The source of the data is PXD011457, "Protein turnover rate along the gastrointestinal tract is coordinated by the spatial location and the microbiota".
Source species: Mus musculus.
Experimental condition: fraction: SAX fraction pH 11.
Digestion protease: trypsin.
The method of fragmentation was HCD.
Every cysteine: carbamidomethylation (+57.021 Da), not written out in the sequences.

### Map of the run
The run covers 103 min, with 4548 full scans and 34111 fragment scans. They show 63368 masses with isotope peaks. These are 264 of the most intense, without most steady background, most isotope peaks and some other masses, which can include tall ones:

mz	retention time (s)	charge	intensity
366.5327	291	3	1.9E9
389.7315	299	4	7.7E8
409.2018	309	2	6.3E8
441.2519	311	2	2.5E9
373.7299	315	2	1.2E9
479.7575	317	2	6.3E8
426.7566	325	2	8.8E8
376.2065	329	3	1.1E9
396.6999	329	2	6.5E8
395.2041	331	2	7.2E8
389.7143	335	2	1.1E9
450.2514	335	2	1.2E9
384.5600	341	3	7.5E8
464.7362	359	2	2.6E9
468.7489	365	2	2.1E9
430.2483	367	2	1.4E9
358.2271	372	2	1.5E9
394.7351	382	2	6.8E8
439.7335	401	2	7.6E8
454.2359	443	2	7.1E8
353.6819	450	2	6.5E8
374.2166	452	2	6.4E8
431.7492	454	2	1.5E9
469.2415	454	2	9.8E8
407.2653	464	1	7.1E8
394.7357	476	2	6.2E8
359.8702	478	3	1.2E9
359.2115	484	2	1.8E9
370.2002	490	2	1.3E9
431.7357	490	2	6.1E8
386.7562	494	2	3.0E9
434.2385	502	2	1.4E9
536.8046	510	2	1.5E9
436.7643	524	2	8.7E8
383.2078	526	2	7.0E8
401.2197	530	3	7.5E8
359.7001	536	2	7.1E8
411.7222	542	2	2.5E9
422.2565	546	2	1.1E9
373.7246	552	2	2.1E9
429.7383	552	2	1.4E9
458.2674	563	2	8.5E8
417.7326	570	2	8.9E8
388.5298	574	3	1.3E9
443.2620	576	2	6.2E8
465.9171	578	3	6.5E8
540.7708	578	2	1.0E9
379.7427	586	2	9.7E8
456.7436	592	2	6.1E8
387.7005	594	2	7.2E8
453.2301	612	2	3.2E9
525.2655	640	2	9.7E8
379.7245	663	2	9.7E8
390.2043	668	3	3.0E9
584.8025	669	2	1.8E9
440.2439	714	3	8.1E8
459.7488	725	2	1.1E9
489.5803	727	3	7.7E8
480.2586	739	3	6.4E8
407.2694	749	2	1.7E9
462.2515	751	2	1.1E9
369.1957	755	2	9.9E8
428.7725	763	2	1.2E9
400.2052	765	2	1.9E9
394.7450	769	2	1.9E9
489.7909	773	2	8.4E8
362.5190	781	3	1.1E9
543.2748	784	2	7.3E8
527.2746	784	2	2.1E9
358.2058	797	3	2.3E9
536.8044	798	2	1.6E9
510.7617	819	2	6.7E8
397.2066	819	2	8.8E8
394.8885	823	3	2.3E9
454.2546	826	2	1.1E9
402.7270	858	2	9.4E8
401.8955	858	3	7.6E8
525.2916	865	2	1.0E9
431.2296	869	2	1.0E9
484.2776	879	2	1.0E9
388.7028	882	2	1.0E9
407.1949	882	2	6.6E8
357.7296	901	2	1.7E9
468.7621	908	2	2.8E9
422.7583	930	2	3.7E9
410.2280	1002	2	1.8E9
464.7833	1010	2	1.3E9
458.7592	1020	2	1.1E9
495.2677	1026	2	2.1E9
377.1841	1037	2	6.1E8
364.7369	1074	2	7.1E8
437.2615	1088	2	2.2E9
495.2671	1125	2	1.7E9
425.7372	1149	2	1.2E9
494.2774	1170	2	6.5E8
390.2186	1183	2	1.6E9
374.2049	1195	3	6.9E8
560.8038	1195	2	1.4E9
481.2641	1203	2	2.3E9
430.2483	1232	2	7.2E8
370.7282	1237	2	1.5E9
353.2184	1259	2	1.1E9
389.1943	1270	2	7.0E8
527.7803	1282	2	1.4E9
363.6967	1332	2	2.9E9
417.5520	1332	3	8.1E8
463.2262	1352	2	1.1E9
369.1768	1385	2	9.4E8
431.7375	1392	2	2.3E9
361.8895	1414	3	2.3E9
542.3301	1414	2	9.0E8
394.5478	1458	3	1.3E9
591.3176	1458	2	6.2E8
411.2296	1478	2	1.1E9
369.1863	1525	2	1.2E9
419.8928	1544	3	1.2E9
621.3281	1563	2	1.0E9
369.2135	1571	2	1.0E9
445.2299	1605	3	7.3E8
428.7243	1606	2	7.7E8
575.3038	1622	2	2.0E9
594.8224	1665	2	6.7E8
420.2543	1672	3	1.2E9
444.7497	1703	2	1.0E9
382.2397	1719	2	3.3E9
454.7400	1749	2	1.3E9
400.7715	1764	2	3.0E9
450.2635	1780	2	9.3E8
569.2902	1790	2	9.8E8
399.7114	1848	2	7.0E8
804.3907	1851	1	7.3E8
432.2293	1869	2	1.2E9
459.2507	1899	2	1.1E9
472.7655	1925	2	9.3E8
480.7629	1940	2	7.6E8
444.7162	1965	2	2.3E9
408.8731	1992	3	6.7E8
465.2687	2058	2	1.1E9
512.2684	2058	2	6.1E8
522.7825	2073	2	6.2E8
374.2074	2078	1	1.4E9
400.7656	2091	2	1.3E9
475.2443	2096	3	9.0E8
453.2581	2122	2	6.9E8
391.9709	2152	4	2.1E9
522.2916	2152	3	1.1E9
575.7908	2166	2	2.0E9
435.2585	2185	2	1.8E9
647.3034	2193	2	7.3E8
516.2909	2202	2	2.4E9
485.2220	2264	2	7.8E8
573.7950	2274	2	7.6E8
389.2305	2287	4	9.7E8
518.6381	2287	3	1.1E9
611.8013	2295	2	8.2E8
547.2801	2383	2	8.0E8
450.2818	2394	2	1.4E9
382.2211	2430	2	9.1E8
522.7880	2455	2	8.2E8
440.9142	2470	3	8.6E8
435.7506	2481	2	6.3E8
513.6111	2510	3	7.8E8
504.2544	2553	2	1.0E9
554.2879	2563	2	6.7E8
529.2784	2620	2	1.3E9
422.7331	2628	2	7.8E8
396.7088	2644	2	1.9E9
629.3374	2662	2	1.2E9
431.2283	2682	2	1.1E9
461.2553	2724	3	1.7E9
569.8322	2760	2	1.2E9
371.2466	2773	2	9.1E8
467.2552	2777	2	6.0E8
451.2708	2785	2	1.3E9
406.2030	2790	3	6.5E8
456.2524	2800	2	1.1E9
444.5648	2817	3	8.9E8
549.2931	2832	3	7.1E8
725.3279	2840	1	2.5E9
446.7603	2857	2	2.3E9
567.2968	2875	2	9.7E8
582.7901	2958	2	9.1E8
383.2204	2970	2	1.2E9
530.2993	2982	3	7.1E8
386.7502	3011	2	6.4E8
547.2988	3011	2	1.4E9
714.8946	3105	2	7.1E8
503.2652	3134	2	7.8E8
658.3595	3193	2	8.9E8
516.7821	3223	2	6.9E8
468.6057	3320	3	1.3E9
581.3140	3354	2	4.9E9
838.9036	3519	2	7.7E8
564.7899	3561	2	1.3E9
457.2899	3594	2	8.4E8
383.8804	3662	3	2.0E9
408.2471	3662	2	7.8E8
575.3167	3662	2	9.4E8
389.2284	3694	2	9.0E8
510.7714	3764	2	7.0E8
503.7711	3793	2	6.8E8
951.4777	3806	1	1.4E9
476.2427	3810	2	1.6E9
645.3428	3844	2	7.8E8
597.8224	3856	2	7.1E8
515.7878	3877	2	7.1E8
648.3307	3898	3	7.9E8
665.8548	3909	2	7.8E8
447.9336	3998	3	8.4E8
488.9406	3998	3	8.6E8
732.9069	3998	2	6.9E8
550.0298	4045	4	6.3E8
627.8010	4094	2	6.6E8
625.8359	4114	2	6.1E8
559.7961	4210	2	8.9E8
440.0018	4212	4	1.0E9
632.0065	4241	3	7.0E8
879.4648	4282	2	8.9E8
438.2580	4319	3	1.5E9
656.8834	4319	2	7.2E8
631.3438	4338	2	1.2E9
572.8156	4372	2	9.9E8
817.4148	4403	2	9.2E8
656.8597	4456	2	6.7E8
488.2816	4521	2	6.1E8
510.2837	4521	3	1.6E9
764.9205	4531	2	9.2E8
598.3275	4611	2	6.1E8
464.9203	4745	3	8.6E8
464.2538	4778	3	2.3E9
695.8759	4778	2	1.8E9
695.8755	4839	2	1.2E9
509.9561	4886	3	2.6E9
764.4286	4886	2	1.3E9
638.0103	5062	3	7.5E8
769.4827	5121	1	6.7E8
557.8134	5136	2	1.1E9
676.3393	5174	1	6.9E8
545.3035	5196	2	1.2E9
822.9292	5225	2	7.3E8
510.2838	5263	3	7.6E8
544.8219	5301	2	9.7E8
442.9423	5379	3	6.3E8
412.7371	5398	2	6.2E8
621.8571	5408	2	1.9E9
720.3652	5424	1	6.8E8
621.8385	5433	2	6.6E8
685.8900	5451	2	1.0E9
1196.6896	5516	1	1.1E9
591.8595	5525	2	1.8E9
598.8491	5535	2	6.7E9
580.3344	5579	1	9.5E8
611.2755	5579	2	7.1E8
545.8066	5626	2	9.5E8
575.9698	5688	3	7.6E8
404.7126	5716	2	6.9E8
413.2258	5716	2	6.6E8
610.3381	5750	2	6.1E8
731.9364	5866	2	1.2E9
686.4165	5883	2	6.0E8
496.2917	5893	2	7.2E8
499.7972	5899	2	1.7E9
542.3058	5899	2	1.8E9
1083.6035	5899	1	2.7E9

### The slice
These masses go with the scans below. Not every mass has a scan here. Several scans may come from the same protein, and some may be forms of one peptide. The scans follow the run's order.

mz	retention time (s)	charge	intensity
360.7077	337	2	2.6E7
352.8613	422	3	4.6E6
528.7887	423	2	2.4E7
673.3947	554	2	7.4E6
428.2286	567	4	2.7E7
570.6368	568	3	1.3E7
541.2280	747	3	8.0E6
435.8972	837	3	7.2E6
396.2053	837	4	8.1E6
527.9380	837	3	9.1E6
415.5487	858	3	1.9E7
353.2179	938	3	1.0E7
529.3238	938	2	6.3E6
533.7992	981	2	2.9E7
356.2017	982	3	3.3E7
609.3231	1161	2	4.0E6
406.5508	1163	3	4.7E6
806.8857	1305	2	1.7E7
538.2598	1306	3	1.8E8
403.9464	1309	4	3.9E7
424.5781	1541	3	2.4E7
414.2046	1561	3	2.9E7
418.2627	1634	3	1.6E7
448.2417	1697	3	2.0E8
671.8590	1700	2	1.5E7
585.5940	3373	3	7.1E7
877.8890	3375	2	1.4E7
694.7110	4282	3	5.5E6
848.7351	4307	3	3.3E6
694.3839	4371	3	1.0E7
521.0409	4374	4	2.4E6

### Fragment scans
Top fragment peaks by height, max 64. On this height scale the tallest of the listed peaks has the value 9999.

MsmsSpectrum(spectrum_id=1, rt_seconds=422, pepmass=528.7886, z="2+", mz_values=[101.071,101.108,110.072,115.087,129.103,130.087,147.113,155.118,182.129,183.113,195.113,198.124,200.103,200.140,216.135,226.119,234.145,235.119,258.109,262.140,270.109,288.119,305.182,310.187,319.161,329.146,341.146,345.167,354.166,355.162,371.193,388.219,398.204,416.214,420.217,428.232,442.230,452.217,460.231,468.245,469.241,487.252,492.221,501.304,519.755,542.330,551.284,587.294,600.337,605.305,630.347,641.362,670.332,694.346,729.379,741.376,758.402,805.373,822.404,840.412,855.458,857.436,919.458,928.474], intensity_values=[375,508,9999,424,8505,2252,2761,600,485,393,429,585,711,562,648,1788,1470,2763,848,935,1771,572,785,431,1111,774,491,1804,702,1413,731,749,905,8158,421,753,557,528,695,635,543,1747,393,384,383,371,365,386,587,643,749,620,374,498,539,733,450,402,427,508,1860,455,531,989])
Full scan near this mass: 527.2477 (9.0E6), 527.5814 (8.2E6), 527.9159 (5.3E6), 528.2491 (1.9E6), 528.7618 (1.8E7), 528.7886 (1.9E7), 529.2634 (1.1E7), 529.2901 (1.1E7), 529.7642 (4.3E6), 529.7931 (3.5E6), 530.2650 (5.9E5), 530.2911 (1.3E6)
Possible identities: {"KAQEIAPGDK": "99%"}
From: Peptidyl-prolyl cis-trans isomerase D (Ppid, Q9CR16)
Annotated peaks: 129.103 is y1-H2O, 416.214 is y4, 147.113 is y1, 130.087 is y1-NH3, 226.119 is internal-APG, 270.109 is internal-PGD, 487.252 is y5, 319.161 is y3, 928.474 is y9, 262.140 is y2, 398.204 is y4-H2O, 329.146 is internal-AQE, 371.193 is internal-QEI, 641.362 is b6, 600.337 is y6, 200.140 is b2, 442.230 is internal-AQEI, 469.241 is y5-H2O, 729.379 is y7, 840.412 is y8-NH3, 101.108 is a1, 341.146 is internal-APGD, 182.129 is b2-H2O, 857.436 is y8, 310.187 is b3-H2O, 420.217 is y8-H2O 2+, 183.113 is b2-NH3, 101.071 is imm Q
Apparently also in the isolation window: HPQELM[Oxidation]ASK [z=2] - 234.145 is y2, 235.119 is b2, 305.182 is y3, 452.217 is y4, 492.221 is b4, 605.305 is b5, 694.346 is y6, 822.404 is y7, 919.458 is y8

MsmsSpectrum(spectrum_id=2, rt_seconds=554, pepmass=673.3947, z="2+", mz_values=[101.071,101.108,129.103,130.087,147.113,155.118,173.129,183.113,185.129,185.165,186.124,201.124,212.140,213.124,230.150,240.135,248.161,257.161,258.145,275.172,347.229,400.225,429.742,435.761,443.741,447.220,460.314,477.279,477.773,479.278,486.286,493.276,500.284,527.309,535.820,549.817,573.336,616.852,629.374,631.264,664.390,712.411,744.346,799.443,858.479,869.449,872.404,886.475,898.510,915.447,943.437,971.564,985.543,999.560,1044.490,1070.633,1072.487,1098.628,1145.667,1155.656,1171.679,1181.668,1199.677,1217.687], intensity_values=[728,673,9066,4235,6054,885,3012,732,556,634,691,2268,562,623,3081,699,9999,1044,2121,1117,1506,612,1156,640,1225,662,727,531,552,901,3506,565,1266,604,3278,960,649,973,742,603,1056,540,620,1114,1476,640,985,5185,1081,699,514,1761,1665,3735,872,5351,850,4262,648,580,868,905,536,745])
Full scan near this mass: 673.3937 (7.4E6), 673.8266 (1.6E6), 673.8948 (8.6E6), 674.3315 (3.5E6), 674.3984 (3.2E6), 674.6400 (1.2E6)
Possible identities: {"LSSGKRQELVTK": "98%"}
From: Dolichyl-diphosphooligosaccharide--protein glycosyltransferase subunit 1 (Rpn1, Q91YQ5)
Annotated peaks: 248.161 is y2, 129.103 is y1-H2O, 147.113 is y1, 1070.633 is a10, 886.475 is b8, 1098.628 is b10, 130.087 is y1-NH3, 999.560 is b9, 230.150 is y2-H2O, 173.129 is a2, 201.124 is b2, 971.564 is a9, 347.229 is y3, 858.479 is a8, 500.284 is b9 2+, 443.741 is b8 2+, 664.390 is parent-H2O 2+, 616.852 is y11 2+, 549.817 is b10 2+, 1181.668 is b11-H2O, 1171.679 is a11, 629.374 is b6, 183.113 is b2-H2O, 101.071 is imm Q, 460.314 is y4, 186.124 is internal-GK, 101.108 is imm K, 573.336 is y10 2+, 1145.667 is y10, 869.449 is b8-NH3, 1199.677 is b11

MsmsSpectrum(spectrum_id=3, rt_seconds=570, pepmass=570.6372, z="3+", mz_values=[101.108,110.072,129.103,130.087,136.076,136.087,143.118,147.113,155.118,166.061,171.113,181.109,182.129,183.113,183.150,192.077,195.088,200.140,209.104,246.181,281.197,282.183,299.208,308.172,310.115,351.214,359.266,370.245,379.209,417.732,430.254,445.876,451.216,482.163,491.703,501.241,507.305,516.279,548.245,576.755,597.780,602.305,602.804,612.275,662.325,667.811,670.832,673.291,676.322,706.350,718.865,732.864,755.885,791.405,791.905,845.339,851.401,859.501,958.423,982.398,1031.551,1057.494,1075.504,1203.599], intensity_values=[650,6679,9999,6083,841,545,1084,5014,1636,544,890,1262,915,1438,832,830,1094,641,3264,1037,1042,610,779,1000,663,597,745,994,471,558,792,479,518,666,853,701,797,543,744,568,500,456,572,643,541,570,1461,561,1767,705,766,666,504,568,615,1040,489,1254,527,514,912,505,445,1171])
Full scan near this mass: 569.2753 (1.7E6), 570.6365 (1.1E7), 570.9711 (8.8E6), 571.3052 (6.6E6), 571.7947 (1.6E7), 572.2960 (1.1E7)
Possible identities: {"KAVAHGDGDTQRDLVK": "99%"}
From: Fatty acid synthase (Fasn, P19096)
Annotated peaks: 129.103 is y1-H2O, 110.072 is imm H, 130.087 is y1-NH3, 147.113 is y1, 209.104 is internal-AH, 676.322 is b13 2+, 670.832 is y12 2+, 183.113 is b2-NH3, 181.109 is internal-AH-CO, 859.501 is y7, 1203.599 is y11, 195.088 is internal-HG, 143.118 is internal-AV-CO, 281.197 is b3-H2O, 246.181 is y2, 308.172 is internal-VAH, 370.245 is b4, 182.129 is b2-H2O, 1031.551 is y9, 171.113 is internal-AV, 507.305 is b5, 430.254 is y7 2+, 299.208 is b3, 359.266 is y3, 706.350 is y13 2+, 501.241 is internal-DTQR, 732.864 is b14 2+, 310.115 is internal-HGD, 101.108 is a1, 200.140 is b2, 791.905 is y15 2+ isotope, 282.183 is b3-NH3, 602.804 is y11 2+ isotope, 667.811 is b13-NH3 2+, 791.405 is y15 2+, 516.279 is y9 2+, 662.325 is b7-NH3, 755.885 is y14 2+, 851.401 is b9, 379.209 is internal-AVAH, 602.305 is y11 2+

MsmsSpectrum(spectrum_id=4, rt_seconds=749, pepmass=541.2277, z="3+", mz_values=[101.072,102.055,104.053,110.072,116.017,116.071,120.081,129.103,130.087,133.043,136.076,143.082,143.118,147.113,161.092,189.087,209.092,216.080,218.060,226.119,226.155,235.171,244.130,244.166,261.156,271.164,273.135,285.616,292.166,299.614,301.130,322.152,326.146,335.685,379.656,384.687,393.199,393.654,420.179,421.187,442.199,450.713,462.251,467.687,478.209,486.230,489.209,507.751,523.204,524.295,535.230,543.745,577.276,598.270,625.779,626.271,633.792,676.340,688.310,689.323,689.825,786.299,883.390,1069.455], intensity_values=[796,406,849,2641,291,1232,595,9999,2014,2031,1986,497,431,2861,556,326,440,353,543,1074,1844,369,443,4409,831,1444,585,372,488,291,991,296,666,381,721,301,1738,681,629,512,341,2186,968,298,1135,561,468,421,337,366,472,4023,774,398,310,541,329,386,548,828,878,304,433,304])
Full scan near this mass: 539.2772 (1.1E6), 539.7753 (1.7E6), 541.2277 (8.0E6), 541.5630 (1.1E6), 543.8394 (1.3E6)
Possible identities: {"STHYHCMQVGCNK": "99%"}
From: Zinc finger protein castor homolog 1 (Casz1, Q9CWL2)
Annotated peaks: 129.103 is y1-H2O, 147.113 is y1, 110.072 is imm H, 133.043 is imm C(cam), 130.087 is y1-NH3, 136.076 is imm Y, 478.209 is y4, 104.053 is imm M, 261.156 is y2, 101.072 is imm Q, 577.276 is y5, 393.654 is b6 2+, 326.146 is b3, 161.092 is a2, 688.310 is y6-NH3, 626.271 is b5, 421.187 is y3, 489.209 is b4, 244.130 is y2-NH3, 598.270 is a5, 523.204 is b8 2+, 189.087 is b2, 786.299 is b6

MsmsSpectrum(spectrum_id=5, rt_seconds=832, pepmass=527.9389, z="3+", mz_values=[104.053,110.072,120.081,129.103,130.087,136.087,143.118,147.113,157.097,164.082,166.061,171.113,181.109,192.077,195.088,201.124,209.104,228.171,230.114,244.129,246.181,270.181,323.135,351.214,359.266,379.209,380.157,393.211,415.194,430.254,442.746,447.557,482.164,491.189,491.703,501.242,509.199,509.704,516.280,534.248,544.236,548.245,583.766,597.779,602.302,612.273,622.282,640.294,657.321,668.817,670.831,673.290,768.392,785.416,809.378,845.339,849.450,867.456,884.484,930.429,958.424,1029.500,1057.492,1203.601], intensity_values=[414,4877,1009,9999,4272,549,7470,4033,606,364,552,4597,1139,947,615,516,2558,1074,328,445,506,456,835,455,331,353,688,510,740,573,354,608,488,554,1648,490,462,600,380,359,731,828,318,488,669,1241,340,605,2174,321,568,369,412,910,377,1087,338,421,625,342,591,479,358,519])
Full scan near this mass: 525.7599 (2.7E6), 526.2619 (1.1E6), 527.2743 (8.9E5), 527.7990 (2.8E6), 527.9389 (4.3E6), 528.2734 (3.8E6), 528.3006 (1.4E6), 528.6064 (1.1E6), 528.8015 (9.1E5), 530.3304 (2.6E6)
Relative to scan 3, this peptide measures about 128.09 Da lighter. Recurring here: scan 3's y1, y2, y3, y7 2+, y9 2+, y11, y11 2+ and y12 2+. Shifted by that mass, divided by the ion's charge: that scan's b3 to 171.113 (b2 here), b5 to 379.209 (b4 here), b13 2+ to 612.273 (b12 2+ here), b14 2+ to 668.817 (b13 2+ here).
Possible identities: {"AVAHGDGDTQRDLVK": "99%"}
From: Fatty acid synthase (Fasn, P19096)
Annotated peaks: 129.103 is y1-H2O, 143.118 is a2, 110.072 is imm H, 171.113 is b2, 130.087 is y1-NH3, 147.113 is y1, 209.104 is internal-AH, 612.273 is b12 2+, 181.109 is internal-AH-CO, 228.171 is y2-H2O, 602.302 is y11 2+, 195.088 is internal-HG, 447.557 is y12 3+, 430.254 is y7 2+, 670.831 is y12 2+, 1203.601 is y11, 246.181 is y2, 501.242 is internal-DTQR, 351.214 is a4, 516.280 is y9 2+, 379.209 is b4, 359.266 is y3, 230.114 is internal-TQ, 668.817 is b13 2+

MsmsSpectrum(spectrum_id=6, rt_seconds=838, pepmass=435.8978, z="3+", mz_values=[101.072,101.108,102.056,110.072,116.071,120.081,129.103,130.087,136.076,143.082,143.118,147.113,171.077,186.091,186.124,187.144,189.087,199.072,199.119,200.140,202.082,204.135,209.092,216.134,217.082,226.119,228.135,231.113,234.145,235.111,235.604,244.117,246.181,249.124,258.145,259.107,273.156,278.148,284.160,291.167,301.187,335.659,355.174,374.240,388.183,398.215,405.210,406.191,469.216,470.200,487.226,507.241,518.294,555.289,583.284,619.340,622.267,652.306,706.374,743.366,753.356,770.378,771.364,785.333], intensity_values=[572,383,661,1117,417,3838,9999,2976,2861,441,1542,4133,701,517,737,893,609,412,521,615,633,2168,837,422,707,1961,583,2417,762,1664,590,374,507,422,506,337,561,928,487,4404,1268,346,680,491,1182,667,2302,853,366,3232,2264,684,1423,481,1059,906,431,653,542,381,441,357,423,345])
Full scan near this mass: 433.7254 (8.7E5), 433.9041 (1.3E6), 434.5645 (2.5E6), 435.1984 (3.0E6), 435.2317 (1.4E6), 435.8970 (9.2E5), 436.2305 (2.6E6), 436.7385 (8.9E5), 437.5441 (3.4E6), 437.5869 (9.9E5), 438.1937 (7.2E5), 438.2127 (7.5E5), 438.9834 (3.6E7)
Possible identities: {"QSRDISTLNSGK": "99%"}
From: Dolichyl-diphosphooligosaccharide--protein glycosyltransferase subunit 1 (Rpn1, Q91YQ5)
Annotated peaks: 129.103 is y1-H2O, 291.167 is y3, 147.113 is y1, 470.200 is b4-NH3, 130.087 is y1-NH3, 405.210 is y4, 487.226 is b4, 204.135 is y2, 235.111 is b4-H2O 2+, 518.294 is y5, 388.183 is y4-NH3, 583.284 is b5-NH3, 619.340 is y6, 186.124 is y2-H2O, 171.077 is internal-ST-H2O, 355.174 is b3-NH3, 202.082 is internal-NS, 200.140 is internal-LN-CO, 189.087 is internal-ST, 235.604 is b4-NH3 2+, 228.135 is internal-LN, 101.072 is a1, 273.156 is y3-H2O, 706.374 is y7, 771.364 is b7-NH3, 199.072 is b2-NH3, 101.108 is imm K, 244.117 is b4 2+, 469.216 is b4-H2O, 770.378 is b7-H2O, 335.659 is b6-NH3 2+
Apparently also in the isolation window: EFNKYDTDGSK [z=3] - 234.145 is y2, 406.191 is y4, 507.241 is y5, 622.267 is y6, 785.333 is y7

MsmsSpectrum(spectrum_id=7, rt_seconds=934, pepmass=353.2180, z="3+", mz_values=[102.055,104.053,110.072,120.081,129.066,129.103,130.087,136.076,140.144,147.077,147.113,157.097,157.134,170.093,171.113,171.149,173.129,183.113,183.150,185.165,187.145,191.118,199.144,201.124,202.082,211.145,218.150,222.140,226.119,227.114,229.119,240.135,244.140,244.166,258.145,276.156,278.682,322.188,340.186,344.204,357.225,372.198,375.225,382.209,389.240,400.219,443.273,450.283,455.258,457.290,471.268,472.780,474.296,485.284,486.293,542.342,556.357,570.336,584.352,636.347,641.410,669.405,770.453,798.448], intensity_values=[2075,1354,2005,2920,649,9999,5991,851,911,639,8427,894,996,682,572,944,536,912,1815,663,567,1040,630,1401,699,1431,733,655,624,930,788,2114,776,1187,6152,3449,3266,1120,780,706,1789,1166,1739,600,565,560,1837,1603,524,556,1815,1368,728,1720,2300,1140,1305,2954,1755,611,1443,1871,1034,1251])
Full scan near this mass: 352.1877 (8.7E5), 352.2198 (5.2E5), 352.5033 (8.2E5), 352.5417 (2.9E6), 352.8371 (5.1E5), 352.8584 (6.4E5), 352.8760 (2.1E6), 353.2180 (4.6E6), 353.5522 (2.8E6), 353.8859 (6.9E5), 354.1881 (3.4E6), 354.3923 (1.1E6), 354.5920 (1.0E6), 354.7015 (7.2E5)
Possible identities: {"LSRQVVVEK": "99%"}
From: Zinc finger protein castor homolog 1 (Casz1, Q9CWL2)
Annotated peaks: 129.103 is y1-H2O, 147.113 is y1, 258.145 is y2-H2O, 130.087 is y1-NH3, 276.156 is y2, 102.055 is imm E, 471.268 is internal-SRQV, 357.225 is b3, 584.352 is b5, 375.225 is y3, 485.284 is b4, 201.124 is b2, 472.780 is y8 2+, 556.357 is a5, 372.198 is internal-SRQ, 183.113 is b2-H2O, 474.296 is y4, 457.290 is a4, 173.129 is a2

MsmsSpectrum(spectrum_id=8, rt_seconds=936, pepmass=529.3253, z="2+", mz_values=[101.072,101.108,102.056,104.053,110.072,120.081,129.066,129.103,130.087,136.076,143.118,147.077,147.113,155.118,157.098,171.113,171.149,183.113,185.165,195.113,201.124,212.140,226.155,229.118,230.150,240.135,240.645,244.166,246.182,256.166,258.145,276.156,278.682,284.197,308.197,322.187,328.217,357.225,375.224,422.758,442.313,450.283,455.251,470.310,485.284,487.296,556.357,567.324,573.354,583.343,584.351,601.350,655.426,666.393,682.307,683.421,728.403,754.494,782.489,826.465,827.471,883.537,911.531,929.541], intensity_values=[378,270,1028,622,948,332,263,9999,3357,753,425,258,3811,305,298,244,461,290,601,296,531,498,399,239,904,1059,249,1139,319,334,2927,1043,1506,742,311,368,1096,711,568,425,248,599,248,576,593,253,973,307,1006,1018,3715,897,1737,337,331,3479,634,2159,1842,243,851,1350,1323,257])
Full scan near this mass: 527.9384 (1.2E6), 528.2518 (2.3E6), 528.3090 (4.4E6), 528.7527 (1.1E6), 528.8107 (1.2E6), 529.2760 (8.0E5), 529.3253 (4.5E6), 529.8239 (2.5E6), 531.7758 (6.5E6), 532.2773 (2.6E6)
The same neutral mass as scan 7, in a different charge state and at about the same time. The peaks in common include that scan's b2, b3, b4, b5, y1, y2 and y3.
Possible identities: {"LSRQVVVEK": "90%"}
From: Zinc finger protein castor homolog 1 (Casz1, Q9CWL2)
Annotated peaks: 129.103 is y1-H2O, 147.113 is y1, 584.351 is b5, 683.421 is b6, 130.087 is y1-NH3, 258.145 is y2-H2O, 754.494 is a7, 782.489 is b7, 655.426 is a6, 883.537 is a8, 911.531 is b8, 276.156 is y2, 102.056 is imm E, 556.357 is a5, 357.225 is b3, 485.284 is b4, 375.224 is y3, 201.124 is b2, 101.072 is imm Q, 666.393 is b6-NH3, 567.324 is b5-NH3, 183.113 is b2-H2O, 101.108 is imm K

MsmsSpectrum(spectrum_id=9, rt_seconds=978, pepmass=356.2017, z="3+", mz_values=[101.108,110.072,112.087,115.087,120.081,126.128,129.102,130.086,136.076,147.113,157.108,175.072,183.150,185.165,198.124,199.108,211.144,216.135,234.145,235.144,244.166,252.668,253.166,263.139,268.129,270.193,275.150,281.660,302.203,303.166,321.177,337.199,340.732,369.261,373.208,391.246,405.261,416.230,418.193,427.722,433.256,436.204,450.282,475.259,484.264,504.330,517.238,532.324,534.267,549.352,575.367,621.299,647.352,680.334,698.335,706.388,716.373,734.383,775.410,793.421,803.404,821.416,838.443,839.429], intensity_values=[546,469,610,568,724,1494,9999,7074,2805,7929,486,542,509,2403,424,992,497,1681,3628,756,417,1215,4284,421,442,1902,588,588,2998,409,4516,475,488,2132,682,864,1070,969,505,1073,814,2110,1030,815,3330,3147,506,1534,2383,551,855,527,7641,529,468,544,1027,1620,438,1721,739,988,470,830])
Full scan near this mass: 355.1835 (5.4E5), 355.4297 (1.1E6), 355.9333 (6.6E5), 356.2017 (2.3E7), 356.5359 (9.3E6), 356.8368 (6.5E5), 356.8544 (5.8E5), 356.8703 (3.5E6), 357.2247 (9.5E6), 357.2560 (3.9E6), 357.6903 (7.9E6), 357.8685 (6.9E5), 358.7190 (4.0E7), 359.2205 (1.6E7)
Possible identities: {"VLRYVDSSK": "99%"}
From: Peptidyl-prolyl cis-trans isomerase D (Ppid, Q9CR16)
Annotated peaks: 129.102 is y1-H2O, 147.113 is y1, 130.086 is y1-NH3, 321.177 is y3, 234.145 is y2, 484.264 is y8 2+, 504.330 is a4, 136.076 is imm Y, 185.165 is a2, 534.267 is internal-RYVD, 369.261 is b3, 436.204 is y4, 270.193 is internal-LR, 216.135 is y2-H2O, 532.324 is b4, 427.722 is y7 2+, 475.259 is y8-H2O 2+, 433.256 is internal-LRY, 235.144 is internal-YV-CO, 112.087 is imm R-NH3, 101.108 is imm K, 175.072 is internal-SS, 418.193 is y4-H2O, 698.335 is y6, 263.139 is internal-YV, 303.166 is y3-H2O

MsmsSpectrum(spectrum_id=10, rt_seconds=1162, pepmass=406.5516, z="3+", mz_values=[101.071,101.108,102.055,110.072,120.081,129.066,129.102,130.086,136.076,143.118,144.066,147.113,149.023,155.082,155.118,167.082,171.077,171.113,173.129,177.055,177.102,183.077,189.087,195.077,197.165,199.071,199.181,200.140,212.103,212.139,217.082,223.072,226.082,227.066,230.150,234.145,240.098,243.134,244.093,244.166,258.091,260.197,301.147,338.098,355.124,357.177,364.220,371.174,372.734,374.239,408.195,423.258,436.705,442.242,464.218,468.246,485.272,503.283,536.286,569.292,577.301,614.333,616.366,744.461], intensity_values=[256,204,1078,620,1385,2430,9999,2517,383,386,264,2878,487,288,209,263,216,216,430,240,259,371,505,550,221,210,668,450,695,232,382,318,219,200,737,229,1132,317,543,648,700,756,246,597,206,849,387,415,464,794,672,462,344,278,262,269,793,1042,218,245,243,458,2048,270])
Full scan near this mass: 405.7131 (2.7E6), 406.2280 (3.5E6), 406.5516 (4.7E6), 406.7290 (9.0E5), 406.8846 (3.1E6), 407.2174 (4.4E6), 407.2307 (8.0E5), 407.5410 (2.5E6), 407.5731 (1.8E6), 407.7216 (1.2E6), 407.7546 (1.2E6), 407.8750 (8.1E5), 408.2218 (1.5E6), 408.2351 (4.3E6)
Possible identities: {"EQDTKIENLK": "99%"}
From: Coiled-coil domain-containing protein 68 (Ccdc68, Q8BVC4)
Annotated peaks: 129.102 is y1-H2O, 147.113 is y1, 130.086 is y1-NH3, 616.366 is y5, 240.098 is b2-H2O, 102.055 is a1, 503.283 is y4, 357.177 is internal-IEN, 374.239 is y3, 485.272 is y4-H2O, 260.197 is y2, 372.734 is y6 2+, 423.258 is y7 2+, 364.220 is y6-NH3 2+, 744.461 is y6, 101.071 is imm Q, 536.286 is y9-NH3 2+, 355.124 is b3-H2O, 101.108 is imm K

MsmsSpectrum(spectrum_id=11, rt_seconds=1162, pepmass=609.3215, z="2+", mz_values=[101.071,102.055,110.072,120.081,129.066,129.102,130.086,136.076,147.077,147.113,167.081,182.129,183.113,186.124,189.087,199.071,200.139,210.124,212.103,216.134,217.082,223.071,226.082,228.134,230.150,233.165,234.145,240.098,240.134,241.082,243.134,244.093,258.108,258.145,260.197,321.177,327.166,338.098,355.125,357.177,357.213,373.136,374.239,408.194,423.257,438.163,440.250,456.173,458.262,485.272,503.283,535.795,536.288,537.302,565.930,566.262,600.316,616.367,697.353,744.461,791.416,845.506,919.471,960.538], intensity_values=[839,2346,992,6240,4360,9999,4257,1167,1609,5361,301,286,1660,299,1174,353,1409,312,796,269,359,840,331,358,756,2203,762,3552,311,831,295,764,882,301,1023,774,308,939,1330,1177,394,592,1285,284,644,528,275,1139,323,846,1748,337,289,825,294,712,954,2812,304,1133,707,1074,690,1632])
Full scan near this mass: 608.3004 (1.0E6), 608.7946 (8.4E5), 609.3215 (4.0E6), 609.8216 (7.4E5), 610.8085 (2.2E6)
Same neutral mass as scan 10, in a different charge state and at about the same time. Shared peaks include scan 10's y1, y2, y3, y4, y5, y6 and y7 2+.
Possible identities: {"EQDTKIENLK": "99%"}
From: Coiled-coil domain-containing protein 68 (Ccdc68, Q8BVC4)
Annotated peaks: 129.102 is y1-H2O, 147.113 is y1, 130.086 is y1-NH3, 240.098 is b2-H2O, 616.367 is y5, 102.055 is a1, 503.283 is y4, 960.538 is y8, 200.139 is internal-NL-CO, 355.125 is b3-H2O, 374.239 is y3, 357.177 is internal-IEN, 189.087 is internal-DT-CO, 456.173 is b4-H2O, 744.461 is y6, 845.506 is y7, 260.197 is y2, 600.316 is parent-H2O 2+, 258.108 is b2, 485.272 is y4-H2O, 101.071 is imm Q, 241.082 is b2-NH3, 244.093 is internal-QD, 230.150 is internal-TK, 423.257 is y7 2+, 373.136 is b3, 357.213 is y3-NH3, 217.082 is internal-DT, 228.134 is internal-NL, 199.071 is internal-DT-H2O, 535.795 is y9-H2O 2+, 458.262 is internal-DTKI, 697.353 is b6-H2O, 243.134 is internal-IE, 536.288 is y9-NH3 2+

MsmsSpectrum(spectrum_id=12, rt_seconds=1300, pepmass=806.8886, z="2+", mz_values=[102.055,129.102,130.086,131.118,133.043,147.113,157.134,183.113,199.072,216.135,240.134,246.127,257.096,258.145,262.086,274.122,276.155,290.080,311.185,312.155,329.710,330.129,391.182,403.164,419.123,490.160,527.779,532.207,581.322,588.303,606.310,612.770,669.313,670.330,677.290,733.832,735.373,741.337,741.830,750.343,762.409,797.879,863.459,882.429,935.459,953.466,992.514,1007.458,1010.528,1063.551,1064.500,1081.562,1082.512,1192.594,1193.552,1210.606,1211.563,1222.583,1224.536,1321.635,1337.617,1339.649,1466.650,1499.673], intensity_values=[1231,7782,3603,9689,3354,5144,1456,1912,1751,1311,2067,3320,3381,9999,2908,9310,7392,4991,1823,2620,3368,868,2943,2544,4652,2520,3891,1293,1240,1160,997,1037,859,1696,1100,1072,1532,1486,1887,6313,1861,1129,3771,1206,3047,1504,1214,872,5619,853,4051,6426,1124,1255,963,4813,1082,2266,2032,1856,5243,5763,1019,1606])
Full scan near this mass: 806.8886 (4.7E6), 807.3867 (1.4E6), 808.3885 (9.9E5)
Possible identities: {"ICEEAFTRSKDEK": "99%"}
From: 2-oxoglutarate dehydrogenase complex component E1 (Ogdh, Q60597)
Annotated peaks: 258.145 is y2-H2O, 274.122 is b2, 129.102 is y1-H2O, 276.155 is y2, 1081.562 is y9, 750.343 is y12 2+, 1339.649 is y11, 1010.528 is y8, 1337.617 is b11, 147.113 is y1, 290.080 is internal-CE, 1210.606 is y10, 419.123 is internal-CEE, 863.459 is y7, 130.086 is y1-NH3, 133.043 is imm C(cam), 246.127 is a2, 391.182 is y3, 262.086 is internal-CE-CO, 403.164 is b3, 490.160 is internal-CEEA, 1222.583 is b10, 741.830 is y12-NH3 2+, 762.409 is y6, 1321.635 is y11-H2O, 670.330 is y11 2+, 1499.673 is y12, 741.337 is y12-H2O 2+, 216.135 is internal-SK, 532.207 is b4, 1192.594 is y10-H2O, 102.055 is imm E, 992.514 is y8-H2O, 588.303 is y5-H2O, 797.879 is parent-H2O 2+, 733.832 is b12 2+, 1466.650 is b12, 606.310 is y5, 1007.458 is b8, 330.129 is internal-EEA, 669.313 is b11 2+, 1063.551 is y9-H2O

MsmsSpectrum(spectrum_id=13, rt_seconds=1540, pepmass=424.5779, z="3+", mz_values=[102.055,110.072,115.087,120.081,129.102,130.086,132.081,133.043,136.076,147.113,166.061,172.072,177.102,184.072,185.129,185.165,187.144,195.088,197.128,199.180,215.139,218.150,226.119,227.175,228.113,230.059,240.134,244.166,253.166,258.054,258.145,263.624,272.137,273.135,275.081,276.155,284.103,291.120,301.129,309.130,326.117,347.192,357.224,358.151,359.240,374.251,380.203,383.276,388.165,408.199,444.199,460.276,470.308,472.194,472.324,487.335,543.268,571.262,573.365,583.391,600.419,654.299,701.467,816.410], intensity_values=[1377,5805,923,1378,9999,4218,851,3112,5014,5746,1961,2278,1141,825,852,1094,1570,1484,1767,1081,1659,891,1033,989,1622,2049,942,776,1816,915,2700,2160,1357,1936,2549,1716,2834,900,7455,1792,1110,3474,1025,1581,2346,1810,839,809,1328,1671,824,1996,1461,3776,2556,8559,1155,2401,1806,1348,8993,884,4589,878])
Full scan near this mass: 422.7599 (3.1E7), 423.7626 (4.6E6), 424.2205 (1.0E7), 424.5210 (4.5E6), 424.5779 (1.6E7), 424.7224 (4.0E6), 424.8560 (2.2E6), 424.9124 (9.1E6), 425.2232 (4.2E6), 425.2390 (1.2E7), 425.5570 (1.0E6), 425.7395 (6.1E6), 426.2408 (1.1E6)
Possible identities: {"YHGNVTLLRAK": "99%"}
From: Fatty acid synthase (Fasn, P19096)
Annotated peaks: 129.102 is y1-H2O, 600.419 is y5, 487.335 is y4, 301.129 is b2, 110.072 is imm H, 147.113 is y1, 136.076 is imm Y, 701.467 is y6, 130.086 is y1-NH3, 472.194 is b4, 571.262 is b5, 172.072 is internal-GN, 273.135 is a2, 374.251 is y3, 309.130 is internal-HGN, 197.128 is internal-TL-H2O, 408.199 is internal-HGNV, 215.139 is internal-TL, 358.151 is b3, 187.144 is internal-TL-CO, 195.088 is internal-HG, 470.308 is y4-NH3, 583.391 is y5-NH3, 543.268 is a5, 199.180 is internal-LL-CO, 357.224 is y3-NH3, 227.175 is internal-LL, 218.150 is y2, 654.299 is b6-H2O, 444.199 is a4, 383.276 is internal-LLR

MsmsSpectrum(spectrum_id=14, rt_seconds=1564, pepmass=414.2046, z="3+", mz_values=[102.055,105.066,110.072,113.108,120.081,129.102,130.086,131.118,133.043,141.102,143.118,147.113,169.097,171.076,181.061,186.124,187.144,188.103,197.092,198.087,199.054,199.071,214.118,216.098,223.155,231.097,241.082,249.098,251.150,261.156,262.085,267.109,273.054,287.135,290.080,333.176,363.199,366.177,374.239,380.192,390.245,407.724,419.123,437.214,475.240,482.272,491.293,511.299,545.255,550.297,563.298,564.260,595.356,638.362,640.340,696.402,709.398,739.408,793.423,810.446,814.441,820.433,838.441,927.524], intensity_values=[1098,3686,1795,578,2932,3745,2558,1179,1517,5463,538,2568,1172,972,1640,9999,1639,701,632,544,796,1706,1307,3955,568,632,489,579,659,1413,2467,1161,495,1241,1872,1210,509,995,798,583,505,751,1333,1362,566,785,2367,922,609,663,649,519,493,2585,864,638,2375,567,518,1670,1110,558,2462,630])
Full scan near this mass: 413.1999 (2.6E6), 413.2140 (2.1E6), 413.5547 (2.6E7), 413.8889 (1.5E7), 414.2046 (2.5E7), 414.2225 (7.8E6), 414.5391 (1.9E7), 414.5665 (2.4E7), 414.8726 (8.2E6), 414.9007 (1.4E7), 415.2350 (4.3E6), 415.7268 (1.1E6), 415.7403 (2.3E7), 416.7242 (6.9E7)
Compared with scan 12, the neutral mass is about 372.17 Da lighter. Shared peaks include scan 12's y1. Shifted by that mass: scan 12's y6 to 390.245 (y3 here), y7 to 491.293 (y4 here), y8 to 638.362 (y5 here), y9 to 709.398 (y6 here), y10 to 838.441 (y7 here).
Possible identities: {"ICEEAFTRSK": "99%"}
From: 2-oxoglutarate dehydrogenase complex component E1 (Ogdh, Q60597)
Annotated peaks: 129.102 is y1-H2O, 120.081 is imm F, 638.362 is y5, 147.113 is y1, 130.086 is y1-NH3, 838.441 is y7, 709.398 is y6, 491.293 is y4, 133.043 is imm C(cam), 419.123 is internal-CEE, 102.055 is imm E, 475.240 is y8-H2O 2+, 820.433 is y7-H2O, 564.260 is y9 2+, 390.245 is y3
Apparently also in the isolation window: VNTLIRPDGEK [z=3] - 214.118 is b2, 333.176 is y3, 545.255 is y5, 814.441 is y7, 927.524 is y8

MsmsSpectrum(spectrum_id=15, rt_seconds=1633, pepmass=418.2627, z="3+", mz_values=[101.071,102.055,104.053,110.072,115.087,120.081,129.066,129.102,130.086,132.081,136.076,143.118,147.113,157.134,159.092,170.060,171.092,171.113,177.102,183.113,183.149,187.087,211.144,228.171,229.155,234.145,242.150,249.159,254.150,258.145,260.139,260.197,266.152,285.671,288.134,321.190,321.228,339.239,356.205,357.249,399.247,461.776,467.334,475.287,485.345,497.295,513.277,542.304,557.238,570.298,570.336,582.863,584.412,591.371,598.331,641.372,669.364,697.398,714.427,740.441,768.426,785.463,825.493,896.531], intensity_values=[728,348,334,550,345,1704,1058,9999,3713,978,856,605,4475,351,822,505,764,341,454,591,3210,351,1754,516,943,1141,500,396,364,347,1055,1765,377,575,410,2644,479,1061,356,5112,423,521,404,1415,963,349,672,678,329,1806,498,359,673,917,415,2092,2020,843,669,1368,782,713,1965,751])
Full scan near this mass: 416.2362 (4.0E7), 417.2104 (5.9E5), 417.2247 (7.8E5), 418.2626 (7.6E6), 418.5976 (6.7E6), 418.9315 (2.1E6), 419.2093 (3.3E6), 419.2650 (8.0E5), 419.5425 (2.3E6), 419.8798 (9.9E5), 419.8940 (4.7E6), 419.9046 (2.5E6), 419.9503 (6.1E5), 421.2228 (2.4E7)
Possible identities: {"AGIRDGVVKPLK": "99%"}
From: Fatty acid synthase (Fasn, P19096)
Annotated peaks: 129.102 is y1-H2O, 357.249 is y3, 147.113 is y1, 130.086 is y1-NH3, 641.372 is a7, 669.364 is b7, 570.298 is b6, 260.197 is y2, 339.239 is y3-H2O, 129.066 is b2, 485.345 is y4, 591.371 is y11 2+, 896.531 is b9, 101.071 is a2, 542.304 is a6, 584.412 is y5, 513.277 is b5, 242.150 is b3, 467.334 is y4-H2O, 582.863 is y11-NH3 2+, 497.295 is b10 2+

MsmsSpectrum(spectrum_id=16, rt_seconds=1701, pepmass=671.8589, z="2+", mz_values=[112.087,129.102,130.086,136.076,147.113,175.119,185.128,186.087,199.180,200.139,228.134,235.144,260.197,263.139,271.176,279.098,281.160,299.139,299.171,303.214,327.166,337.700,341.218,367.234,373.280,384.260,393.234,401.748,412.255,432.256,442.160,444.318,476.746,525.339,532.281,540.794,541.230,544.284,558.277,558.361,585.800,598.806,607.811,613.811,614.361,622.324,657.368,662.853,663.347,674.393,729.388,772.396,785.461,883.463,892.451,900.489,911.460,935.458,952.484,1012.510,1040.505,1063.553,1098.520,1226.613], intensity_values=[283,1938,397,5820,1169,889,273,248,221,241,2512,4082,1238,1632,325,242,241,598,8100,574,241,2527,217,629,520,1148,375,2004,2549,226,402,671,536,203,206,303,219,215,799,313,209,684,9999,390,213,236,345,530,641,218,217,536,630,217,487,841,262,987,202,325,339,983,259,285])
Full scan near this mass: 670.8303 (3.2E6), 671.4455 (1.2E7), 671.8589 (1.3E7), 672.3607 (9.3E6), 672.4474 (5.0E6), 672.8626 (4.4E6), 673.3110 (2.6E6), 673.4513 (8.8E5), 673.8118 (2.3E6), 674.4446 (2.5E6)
Possible identities: {"VYYDLTRERK": "99%"}
From: 2-oxoglutarate dehydrogenase complex component E1 (Ogdh, Q60597)
Annotated peaks: 136.076 is imm Y, 235.144 is a2, 401.748 is y6 2+, 129.102 is y1-H2O, 263.139 is b2, 147.113 is y1, 1063.553 is y8-NH3, 900.489 is y7-NH3, 598.806 is b9 2+, 663.347 is parent-NH3 2+, 785.461 is y6-NH3, 303.214 is y2, 662.853 is parent-H2O 2+, 442.160 is internal-YYD, 130.086 is y1-NH3, 613.811 is y9-NH3 2+, 393.234 is y6-NH3 2+, 1040.505 is b8, 1012.510 is a8, 540.794 is y8 2+, 1226.613 is y9-NH3, 112.087 is imm R-NH3, 911.460 is b7, 622.324 is y9 2+, 432.256 is y3, 541.230 is b4, 883.463 is a7, 532.281 is y8-NH3 2+

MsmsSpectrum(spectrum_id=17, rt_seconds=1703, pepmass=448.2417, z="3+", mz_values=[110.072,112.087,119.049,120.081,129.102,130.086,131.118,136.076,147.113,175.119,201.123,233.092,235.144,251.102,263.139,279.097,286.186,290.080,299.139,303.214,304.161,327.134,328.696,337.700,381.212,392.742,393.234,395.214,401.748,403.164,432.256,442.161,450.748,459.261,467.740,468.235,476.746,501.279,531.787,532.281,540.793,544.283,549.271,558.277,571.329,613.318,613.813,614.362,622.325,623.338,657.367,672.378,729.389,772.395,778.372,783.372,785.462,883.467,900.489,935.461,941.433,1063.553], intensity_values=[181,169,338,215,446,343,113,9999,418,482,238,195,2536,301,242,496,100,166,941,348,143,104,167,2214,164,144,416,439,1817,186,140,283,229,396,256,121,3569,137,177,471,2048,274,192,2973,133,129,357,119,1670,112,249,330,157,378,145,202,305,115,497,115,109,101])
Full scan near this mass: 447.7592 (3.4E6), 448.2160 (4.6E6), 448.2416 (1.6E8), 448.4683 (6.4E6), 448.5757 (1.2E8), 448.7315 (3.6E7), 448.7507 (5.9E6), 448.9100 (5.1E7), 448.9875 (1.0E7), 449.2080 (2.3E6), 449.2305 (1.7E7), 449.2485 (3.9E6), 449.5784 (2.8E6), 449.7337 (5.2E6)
Same neutral mass as scan 16, in a different charge state and at about the same time. Recurring here: that scan's b2, y1, y2, y3, y6 2+, y8 2+ and y9 2+.
Possible identities: {"VYYDLTRERK": "99%"}
From: 2-oxoglutarate dehydrogenase complex component E1 (Ogdh, Q60597)
Annotated peaks: 136.076 is imm Y, 235.144 is a2, 540.793 is y8 2+, 401.748 is y6 2+, 622.325 is y9 2+, 299.139 is internal-YY-CO, 900.489 is y7-NH3, 279.097 is internal-YD, 532.281 is y8-NH3 2+, 129.102 is y1-H2O, 147.113 is y1, 393.234 is y6-NH3 2+, 459.261 is y7 2+, 613.813 is y9-NH3 2+, 303.214 is y2, 130.086 is y1-NH3, 672.378 is y5-NH3, 785.462 is y6-NH3, 251.102 is internal-YD-CO, 442.161 is internal-YYD, 263.139 is b2, 450.748 is y7-NH3 2+, 531.787 is y8-H2O 2+, 112.087 is imm R-NH3, 392.742 is y6-H2O 2+, 432.256 is y3, 571.329 is y4-NH3, 613.318 is y9-H2O 2+, 327.134 is internal-YY, 1063.553 is y8-NH3, 286.186 is y2-NH3
Apparently also in the isolation window: LCELYAK [z=2] - 381.212 is y3, 403.164 is b3, 623.338 is y5, 783.372 is y6

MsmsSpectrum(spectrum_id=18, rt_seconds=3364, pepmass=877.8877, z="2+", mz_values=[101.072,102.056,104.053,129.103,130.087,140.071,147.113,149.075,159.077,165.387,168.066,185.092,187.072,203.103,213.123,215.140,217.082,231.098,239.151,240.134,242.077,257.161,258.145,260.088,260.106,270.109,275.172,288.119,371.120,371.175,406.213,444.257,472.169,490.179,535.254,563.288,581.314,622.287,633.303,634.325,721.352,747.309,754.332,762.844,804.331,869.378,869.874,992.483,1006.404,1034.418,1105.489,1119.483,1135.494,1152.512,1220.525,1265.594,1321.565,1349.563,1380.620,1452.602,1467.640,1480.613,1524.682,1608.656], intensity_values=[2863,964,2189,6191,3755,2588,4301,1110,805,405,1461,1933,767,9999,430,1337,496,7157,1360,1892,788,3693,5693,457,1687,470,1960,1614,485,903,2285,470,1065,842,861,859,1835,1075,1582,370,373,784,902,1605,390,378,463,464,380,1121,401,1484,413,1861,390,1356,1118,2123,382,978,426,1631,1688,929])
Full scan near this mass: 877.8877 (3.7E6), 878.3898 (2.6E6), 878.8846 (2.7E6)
Possible identities: {"TEGSDLCDRVSEMQK": "99%"}
From: Dolichyl-diphosphooligosaccharide--protein glycosyltransferase subunit 1 (Rpn1, Q91YQ5)
Annotated peaks: 203.103 is a2, 231.098 is b2, 129.103 is y1-H2O, 258.145 is y2-NH3, 147.113 is y1, 130.087 is y1-NH3, 257.161 is y2-H2O, 101.072 is imm Q, 406.213 is y3, 104.053 is imm M, 1349.563 is b12, 275.172 is y2, 1152.512 is y9, 1524.682 is y13, 260.106 is internal-MQ, 1480.613 is b13, 288.119 is b3, 762.844 is y13 2+, 633.303 is y10 2+, 1265.594 is y10, 1034.418 is b9, 1321.565 is a12, 622.287 is y5, 472.169 is b5-H2O, 1452.602 is a13, 102.056 is imm E, 1608.656 is b14, 754.332 is y13-NH3 2+, 535.254 is y4, 490.179 is b5, 159.077 is internal-EG-CO, 242.077 is internal-GSD-H2O, 187.072 is internal-EG, 217.082 is internal-SE, 270.109 is b3-H2O, 992.483 is y8, 869.874 is parent-NH3 2+ isotope, 260.088 is internal-GSD, 1135.494 is y9-NH3, 1220.525 is b11, 1380.620 is y11, 869.378 is parent-NH3 2+, 721.352 is y6

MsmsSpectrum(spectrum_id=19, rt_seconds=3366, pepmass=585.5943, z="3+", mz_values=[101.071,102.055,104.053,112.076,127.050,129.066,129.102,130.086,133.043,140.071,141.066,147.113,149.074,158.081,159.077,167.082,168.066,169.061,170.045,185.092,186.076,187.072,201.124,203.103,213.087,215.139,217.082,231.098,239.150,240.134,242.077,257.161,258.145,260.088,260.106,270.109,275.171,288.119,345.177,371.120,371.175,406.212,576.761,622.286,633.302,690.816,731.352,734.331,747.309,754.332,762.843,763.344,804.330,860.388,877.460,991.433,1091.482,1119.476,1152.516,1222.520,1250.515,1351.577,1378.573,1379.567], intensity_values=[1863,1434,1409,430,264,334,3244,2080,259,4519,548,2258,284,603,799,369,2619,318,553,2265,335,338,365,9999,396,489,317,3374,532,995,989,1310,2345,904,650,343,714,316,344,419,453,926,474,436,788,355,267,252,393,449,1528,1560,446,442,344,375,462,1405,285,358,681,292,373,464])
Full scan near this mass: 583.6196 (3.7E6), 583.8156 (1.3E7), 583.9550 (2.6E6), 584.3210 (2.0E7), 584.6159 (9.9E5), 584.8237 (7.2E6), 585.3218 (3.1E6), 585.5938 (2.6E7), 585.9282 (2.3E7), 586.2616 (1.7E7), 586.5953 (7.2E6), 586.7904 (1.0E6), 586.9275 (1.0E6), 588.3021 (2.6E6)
The same neutral mass as scan 18, at another charge and at about the same time. Shared peaks include that scan's b3, y1, y2, y3, y5, y9, y10 2+ and y13 2+.
Possible identities: {"TEGSDLCDRVSEMQK": "99%"}
From: Dolichyl-diphosphooligosaccharide--protein glycosyltransferase subunit 1 (Rpn1, Q91YQ5)
Annotated peaks: 203.103 is a2, 231.098 is b2, 129.102 is y1-H2O, 258.145 is y2-NH3, 147.113 is y1, 130.086 is y1-NH3, 101.071 is imm Q, 763.344 is y13 2+ isotope, 762.843 is y13 2+, 102.055 is imm E, 104.053 is imm M, 257.161 is y2-H2O, 242.077 is internal-GSD-H2O, 406.212 is y3, 260.088 is internal-GSD, 159.077 is internal-EG-CO, 633.302 is y10 2+, 275.171 is y2, 260.106 is internal-MQ, 576.761 is y9 2+, 754.332 is y13-NH3 2+, 622.286 is y5, 213.087 is b2-H2O, 690.816 is y11 2+, 877.460 is y7, 270.109 is b3-H2O, 187.072 is internal-EG, 169.061 is internal-EG-H2O, 217.082 is internal-SE, 288.119 is b3, 1152.516 is y9, 133.043 is imm C(cam), 734.331 is y12 2+

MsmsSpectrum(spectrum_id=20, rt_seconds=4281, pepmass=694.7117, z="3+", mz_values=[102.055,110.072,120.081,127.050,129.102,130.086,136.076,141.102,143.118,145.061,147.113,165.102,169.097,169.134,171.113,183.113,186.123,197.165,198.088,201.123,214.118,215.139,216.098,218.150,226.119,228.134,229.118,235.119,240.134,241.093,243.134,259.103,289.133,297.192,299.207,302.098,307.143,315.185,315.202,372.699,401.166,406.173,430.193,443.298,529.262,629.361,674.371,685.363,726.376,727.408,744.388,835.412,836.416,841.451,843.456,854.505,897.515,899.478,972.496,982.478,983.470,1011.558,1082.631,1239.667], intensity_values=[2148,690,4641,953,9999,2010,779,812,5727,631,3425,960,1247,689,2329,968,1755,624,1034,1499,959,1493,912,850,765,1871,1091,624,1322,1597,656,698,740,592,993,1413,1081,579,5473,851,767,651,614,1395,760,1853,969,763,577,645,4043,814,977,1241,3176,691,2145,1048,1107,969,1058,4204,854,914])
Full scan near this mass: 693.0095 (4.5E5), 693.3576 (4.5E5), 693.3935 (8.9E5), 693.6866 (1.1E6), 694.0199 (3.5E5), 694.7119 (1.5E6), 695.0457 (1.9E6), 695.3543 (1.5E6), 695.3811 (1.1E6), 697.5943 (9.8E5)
Possible identities: {"GLGVARTLENVEVN[Deamidated]GEKPAK": "99%"}
From: Peptidyl-prolyl cis-trans isomerase D (Ppid, Q9CR16)
Annotated peaks: 129.102 is y1-H2O, 143.118 is a2, 315.202 is y3, 1011.558 is b10, 744.388 is y7, 147.113 is y1, 843.456 is y8, 171.113 is b2, 102.055 is imm E, 897.515 is b9, 130.086 is y1-NH3, 228.134 is b3, 629.361 is y6, 186.123 is internal-NV-CO, 201.123 is y2-NH3, 215.139 is internal-TL, 302.098 is internal-N[Deamidated]GE, 443.298 is y4, 169.097 is internal-PA, 972.496 is y9, 229.118 is internal-VE, 214.118 is internal-NV, 1239.667 is b12, 372.699 is y7 2+, 218.150 is y2, 141.102 is internal-PA-CO, 401.166 is internal-EVN[Deamidated]G, 243.134 is internal-LE, 430.193 is internal-N[Deamidated]GEK, 297.192 is y3-H2O, 315.185 is y6 2+, 726.376 is y7-H2O

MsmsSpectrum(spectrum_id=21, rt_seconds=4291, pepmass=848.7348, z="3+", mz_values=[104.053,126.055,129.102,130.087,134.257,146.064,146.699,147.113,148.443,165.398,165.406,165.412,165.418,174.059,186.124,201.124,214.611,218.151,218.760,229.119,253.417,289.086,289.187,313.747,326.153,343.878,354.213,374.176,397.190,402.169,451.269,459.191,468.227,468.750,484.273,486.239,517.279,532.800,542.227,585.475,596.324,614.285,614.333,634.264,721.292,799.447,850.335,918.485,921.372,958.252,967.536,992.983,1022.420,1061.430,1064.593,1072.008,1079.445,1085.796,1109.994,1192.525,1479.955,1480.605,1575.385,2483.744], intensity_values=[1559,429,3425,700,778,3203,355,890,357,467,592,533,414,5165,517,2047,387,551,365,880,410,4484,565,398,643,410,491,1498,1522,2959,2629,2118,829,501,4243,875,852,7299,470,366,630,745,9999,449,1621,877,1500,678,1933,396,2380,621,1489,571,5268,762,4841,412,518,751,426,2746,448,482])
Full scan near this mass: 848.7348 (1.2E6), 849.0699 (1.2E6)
Possible identities: {"[Acetyl]-MDLGTAESTRCTDPPAGKPPMAAK": "99%"}
From: Zinc finger protein castor homolog 1 (Casz1, Q9CWL2)
Annotated peaks: 614.333 is y6, 532.800 is y11 2+, 1064.593 is y11, 174.059 is b1, 289.086 is b2, 484.273 is y10 2+, 129.102 is y1-H2O, 146.064 is a1, 402.169 is b3, 1480.605 is b13, 451.269 is internal-PPAGK, 967.536 is y10, 459.191 is b4, 201.124 is y2-NH3, 104.053 is imm M, 397.190 is internal-PPMA, 374.176 is a3, 147.113 is y1, 229.119 is internal-DL, 799.447 is y8, 517.279 is y5, 468.227 is internal-PPMAA, 1072.008 is y21 2+, 130.087 is y1-NH3, 326.153 is internal-PPM, 992.983 is y19 2+, 289.187 is y3, 218.151 is y2, 186.124 is internal-GK, 354.213 is internal-PAGK, 542.227 is b5-H2O

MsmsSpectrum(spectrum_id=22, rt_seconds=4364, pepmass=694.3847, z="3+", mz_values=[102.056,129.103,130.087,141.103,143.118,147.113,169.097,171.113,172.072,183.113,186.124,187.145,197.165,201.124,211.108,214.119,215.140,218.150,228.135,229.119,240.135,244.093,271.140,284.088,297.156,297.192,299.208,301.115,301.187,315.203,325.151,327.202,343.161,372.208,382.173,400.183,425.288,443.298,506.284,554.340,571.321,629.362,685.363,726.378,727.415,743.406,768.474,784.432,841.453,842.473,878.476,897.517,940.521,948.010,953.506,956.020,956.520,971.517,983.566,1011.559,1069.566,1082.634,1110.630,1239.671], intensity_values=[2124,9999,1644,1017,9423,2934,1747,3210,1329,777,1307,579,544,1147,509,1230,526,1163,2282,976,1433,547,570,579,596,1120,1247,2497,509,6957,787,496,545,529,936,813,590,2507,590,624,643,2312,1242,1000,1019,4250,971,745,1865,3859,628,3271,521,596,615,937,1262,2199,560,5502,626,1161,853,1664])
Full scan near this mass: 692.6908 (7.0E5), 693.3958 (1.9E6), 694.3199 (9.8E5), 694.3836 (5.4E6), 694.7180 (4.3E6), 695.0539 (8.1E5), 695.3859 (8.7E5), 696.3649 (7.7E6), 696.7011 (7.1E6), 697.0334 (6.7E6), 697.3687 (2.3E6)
Compared with scan 20, the neutral mass is about 0.98 Da lighter. Recurring here: scan 20's b9, b10, b12, y1, y2, y3, y4 and y6. Moved by the same mass, divided by the ion's charge: scan 20's y7 to 743.406, y7 2+ to 372.208, y8 to 842.473, y9 to 971.517.
Possible identities: {"GLGVARTLENVEVNGEKPAK": "99%"}
From: Peptidyl-prolyl cis-trans isomerase D (Ppid, Q9CR16)
Annotated peaks: 129.103 is y1-H2O, 143.118 is a2, 315.203 is y3, 1011.559 is b10, 743.406 is y7, 842.473 is y8, 897.517 is b9, 171.113 is b2, 147.113 is y1, 443.298 is y4, 301.115 is internal-NGE, 629.362 is y6, 228.135 is b3, 971.517 is y9, 102.056 is imm E, 169.097 is internal-PA, 1239.671 is b12, 130.087 is y1-NH3, 172.072 is internal-NG, 186.124 is internal-NV-CO, 956.520 is y18 2+ isotope, 299.208 is a4, 214.119 is internal-NV, 218.150 is y2, 1082.634 is a11, 201.124 is y2-NH3, 297.192 is y3-H2O, 141.103 is internal-PA-CO, 726.378 is y7-NH3, 229.119 is internal-VE, 768.474 is b8, 956.020 is y18 2+, 1110.630 is b11, 400.183 is internal-EVNG, 325.151 is internal-ENV-H2O, 554.340 is b6, 953.506 is y9-H2O, 506.284 is b10 2+, 425.288 is y4-H2O, 187.145 is internal-TL-CO, 271.140 is internal-VNG, 983.566 is a10, 244.093 is internal-EN, 343.161 is internal-ENV, 372.208 is y7 2+, 215.140 is internal-TL, 211.108 is internal-VE-H2O, 327.202 is b4

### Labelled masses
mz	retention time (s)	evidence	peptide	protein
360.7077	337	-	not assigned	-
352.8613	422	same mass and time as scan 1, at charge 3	KAQEIAPGDK	Ppid
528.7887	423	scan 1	KAQEIAPGDK	Ppid
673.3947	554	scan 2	LSSGKRQELVTK	Rpn1
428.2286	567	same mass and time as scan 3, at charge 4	KAVAHGDGDTQRDLVK	Fasn
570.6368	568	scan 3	KAVAHGDGDTQRDLVK	Fasn
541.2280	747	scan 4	STHYHCMQVGCNK	Casz1
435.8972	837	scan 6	QSRDISTLNSGK	Rpn1
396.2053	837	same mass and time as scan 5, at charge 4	AVAHGDGDTQRDLVK	Fasn
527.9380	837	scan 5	AVAHGDGDTQRDLVK	Fasn
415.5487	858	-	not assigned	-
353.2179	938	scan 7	LSRQVVVEK	Casz1
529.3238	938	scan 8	LSRQVVVEK	Casz1
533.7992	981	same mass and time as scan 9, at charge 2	VLRYVDSSK	Ppid
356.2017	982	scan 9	VLRYVDSSK	Ppid
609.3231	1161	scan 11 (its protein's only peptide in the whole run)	EQDTKIENLK	Ccdc68 (rests on one peptide)
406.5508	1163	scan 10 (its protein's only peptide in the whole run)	EQDTKIENLK	Ccdc68 (rests on one peptide)
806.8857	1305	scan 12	ICEEAFTRSKDEK	Ogdh
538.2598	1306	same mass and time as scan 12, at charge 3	ICEEAFTRSKDEK	Ogdh
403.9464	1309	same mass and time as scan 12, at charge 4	ICEEAFTRSKDEK	Ogdh
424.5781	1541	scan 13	YHGNVTLLRAK	Fasn
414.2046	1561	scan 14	ICEEAFTRSK	Ogdh
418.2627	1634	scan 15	AGIRDGVVKPLK	Fasn
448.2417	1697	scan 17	VYYDLTRERK	Ogdh
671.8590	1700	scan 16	VYYDLTRERK	Ogdh
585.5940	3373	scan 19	TEGSDLCDRVSEMQK	Rpn1
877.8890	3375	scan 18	TEGSDLCDRVSEMQK	Rpn1
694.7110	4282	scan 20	GLGVARTLENVEVN[Deamidated]GEKPAK	Ppid
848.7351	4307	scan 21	[Acetyl]-MDLGTAESTRCTDPPAGKPPMAAK	Casz1
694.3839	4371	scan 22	GLGVARTLENVEVNGEKPAK	Ppid
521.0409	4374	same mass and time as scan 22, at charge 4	GLGVARTLENVEVNGEKPAK	Ppid

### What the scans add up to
- Scans 1, 9, 20 and 22: 3 peptides of Peptidyl-prolyl cis-trans isomerase D (Ppid, Q9CR16). These scans cover residues 155-174, 249-257 and 332-341 of its 370 residues.
- Scans 2, 6, 18 and 19: 3 peptides of Dolichyl-diphosphooligosaccharide--protein glycosyltransferase subunit 1 (Rpn1, Q91YQ5). These scans cover residues 506-517, 540-554 and 589-600 of its 608 residues.
- Scans 3, 5, 13 and 15: 4 peptides of Fatty acid synthase (Fasn, P19096). These scans cover residues 1809-1820, 2108-2123 and 2432-2442 of its 2504 residues.
- Scans 4, 7, 8 and 21: 3 peptides of Zinc finger protein castor homolog 1 (Casz1, Q9CWL2). These scans cover residues 1-24, 38-46 and 547-559 of its 1761 residues.
- Scans 12, 14, 16 and 17: 3 peptides of 2-oxoglutarate dehydrogenase complex component E1 (Ogdh, Q60597). These scans cover residues 565-577 and 908-917 of its 1023 residues.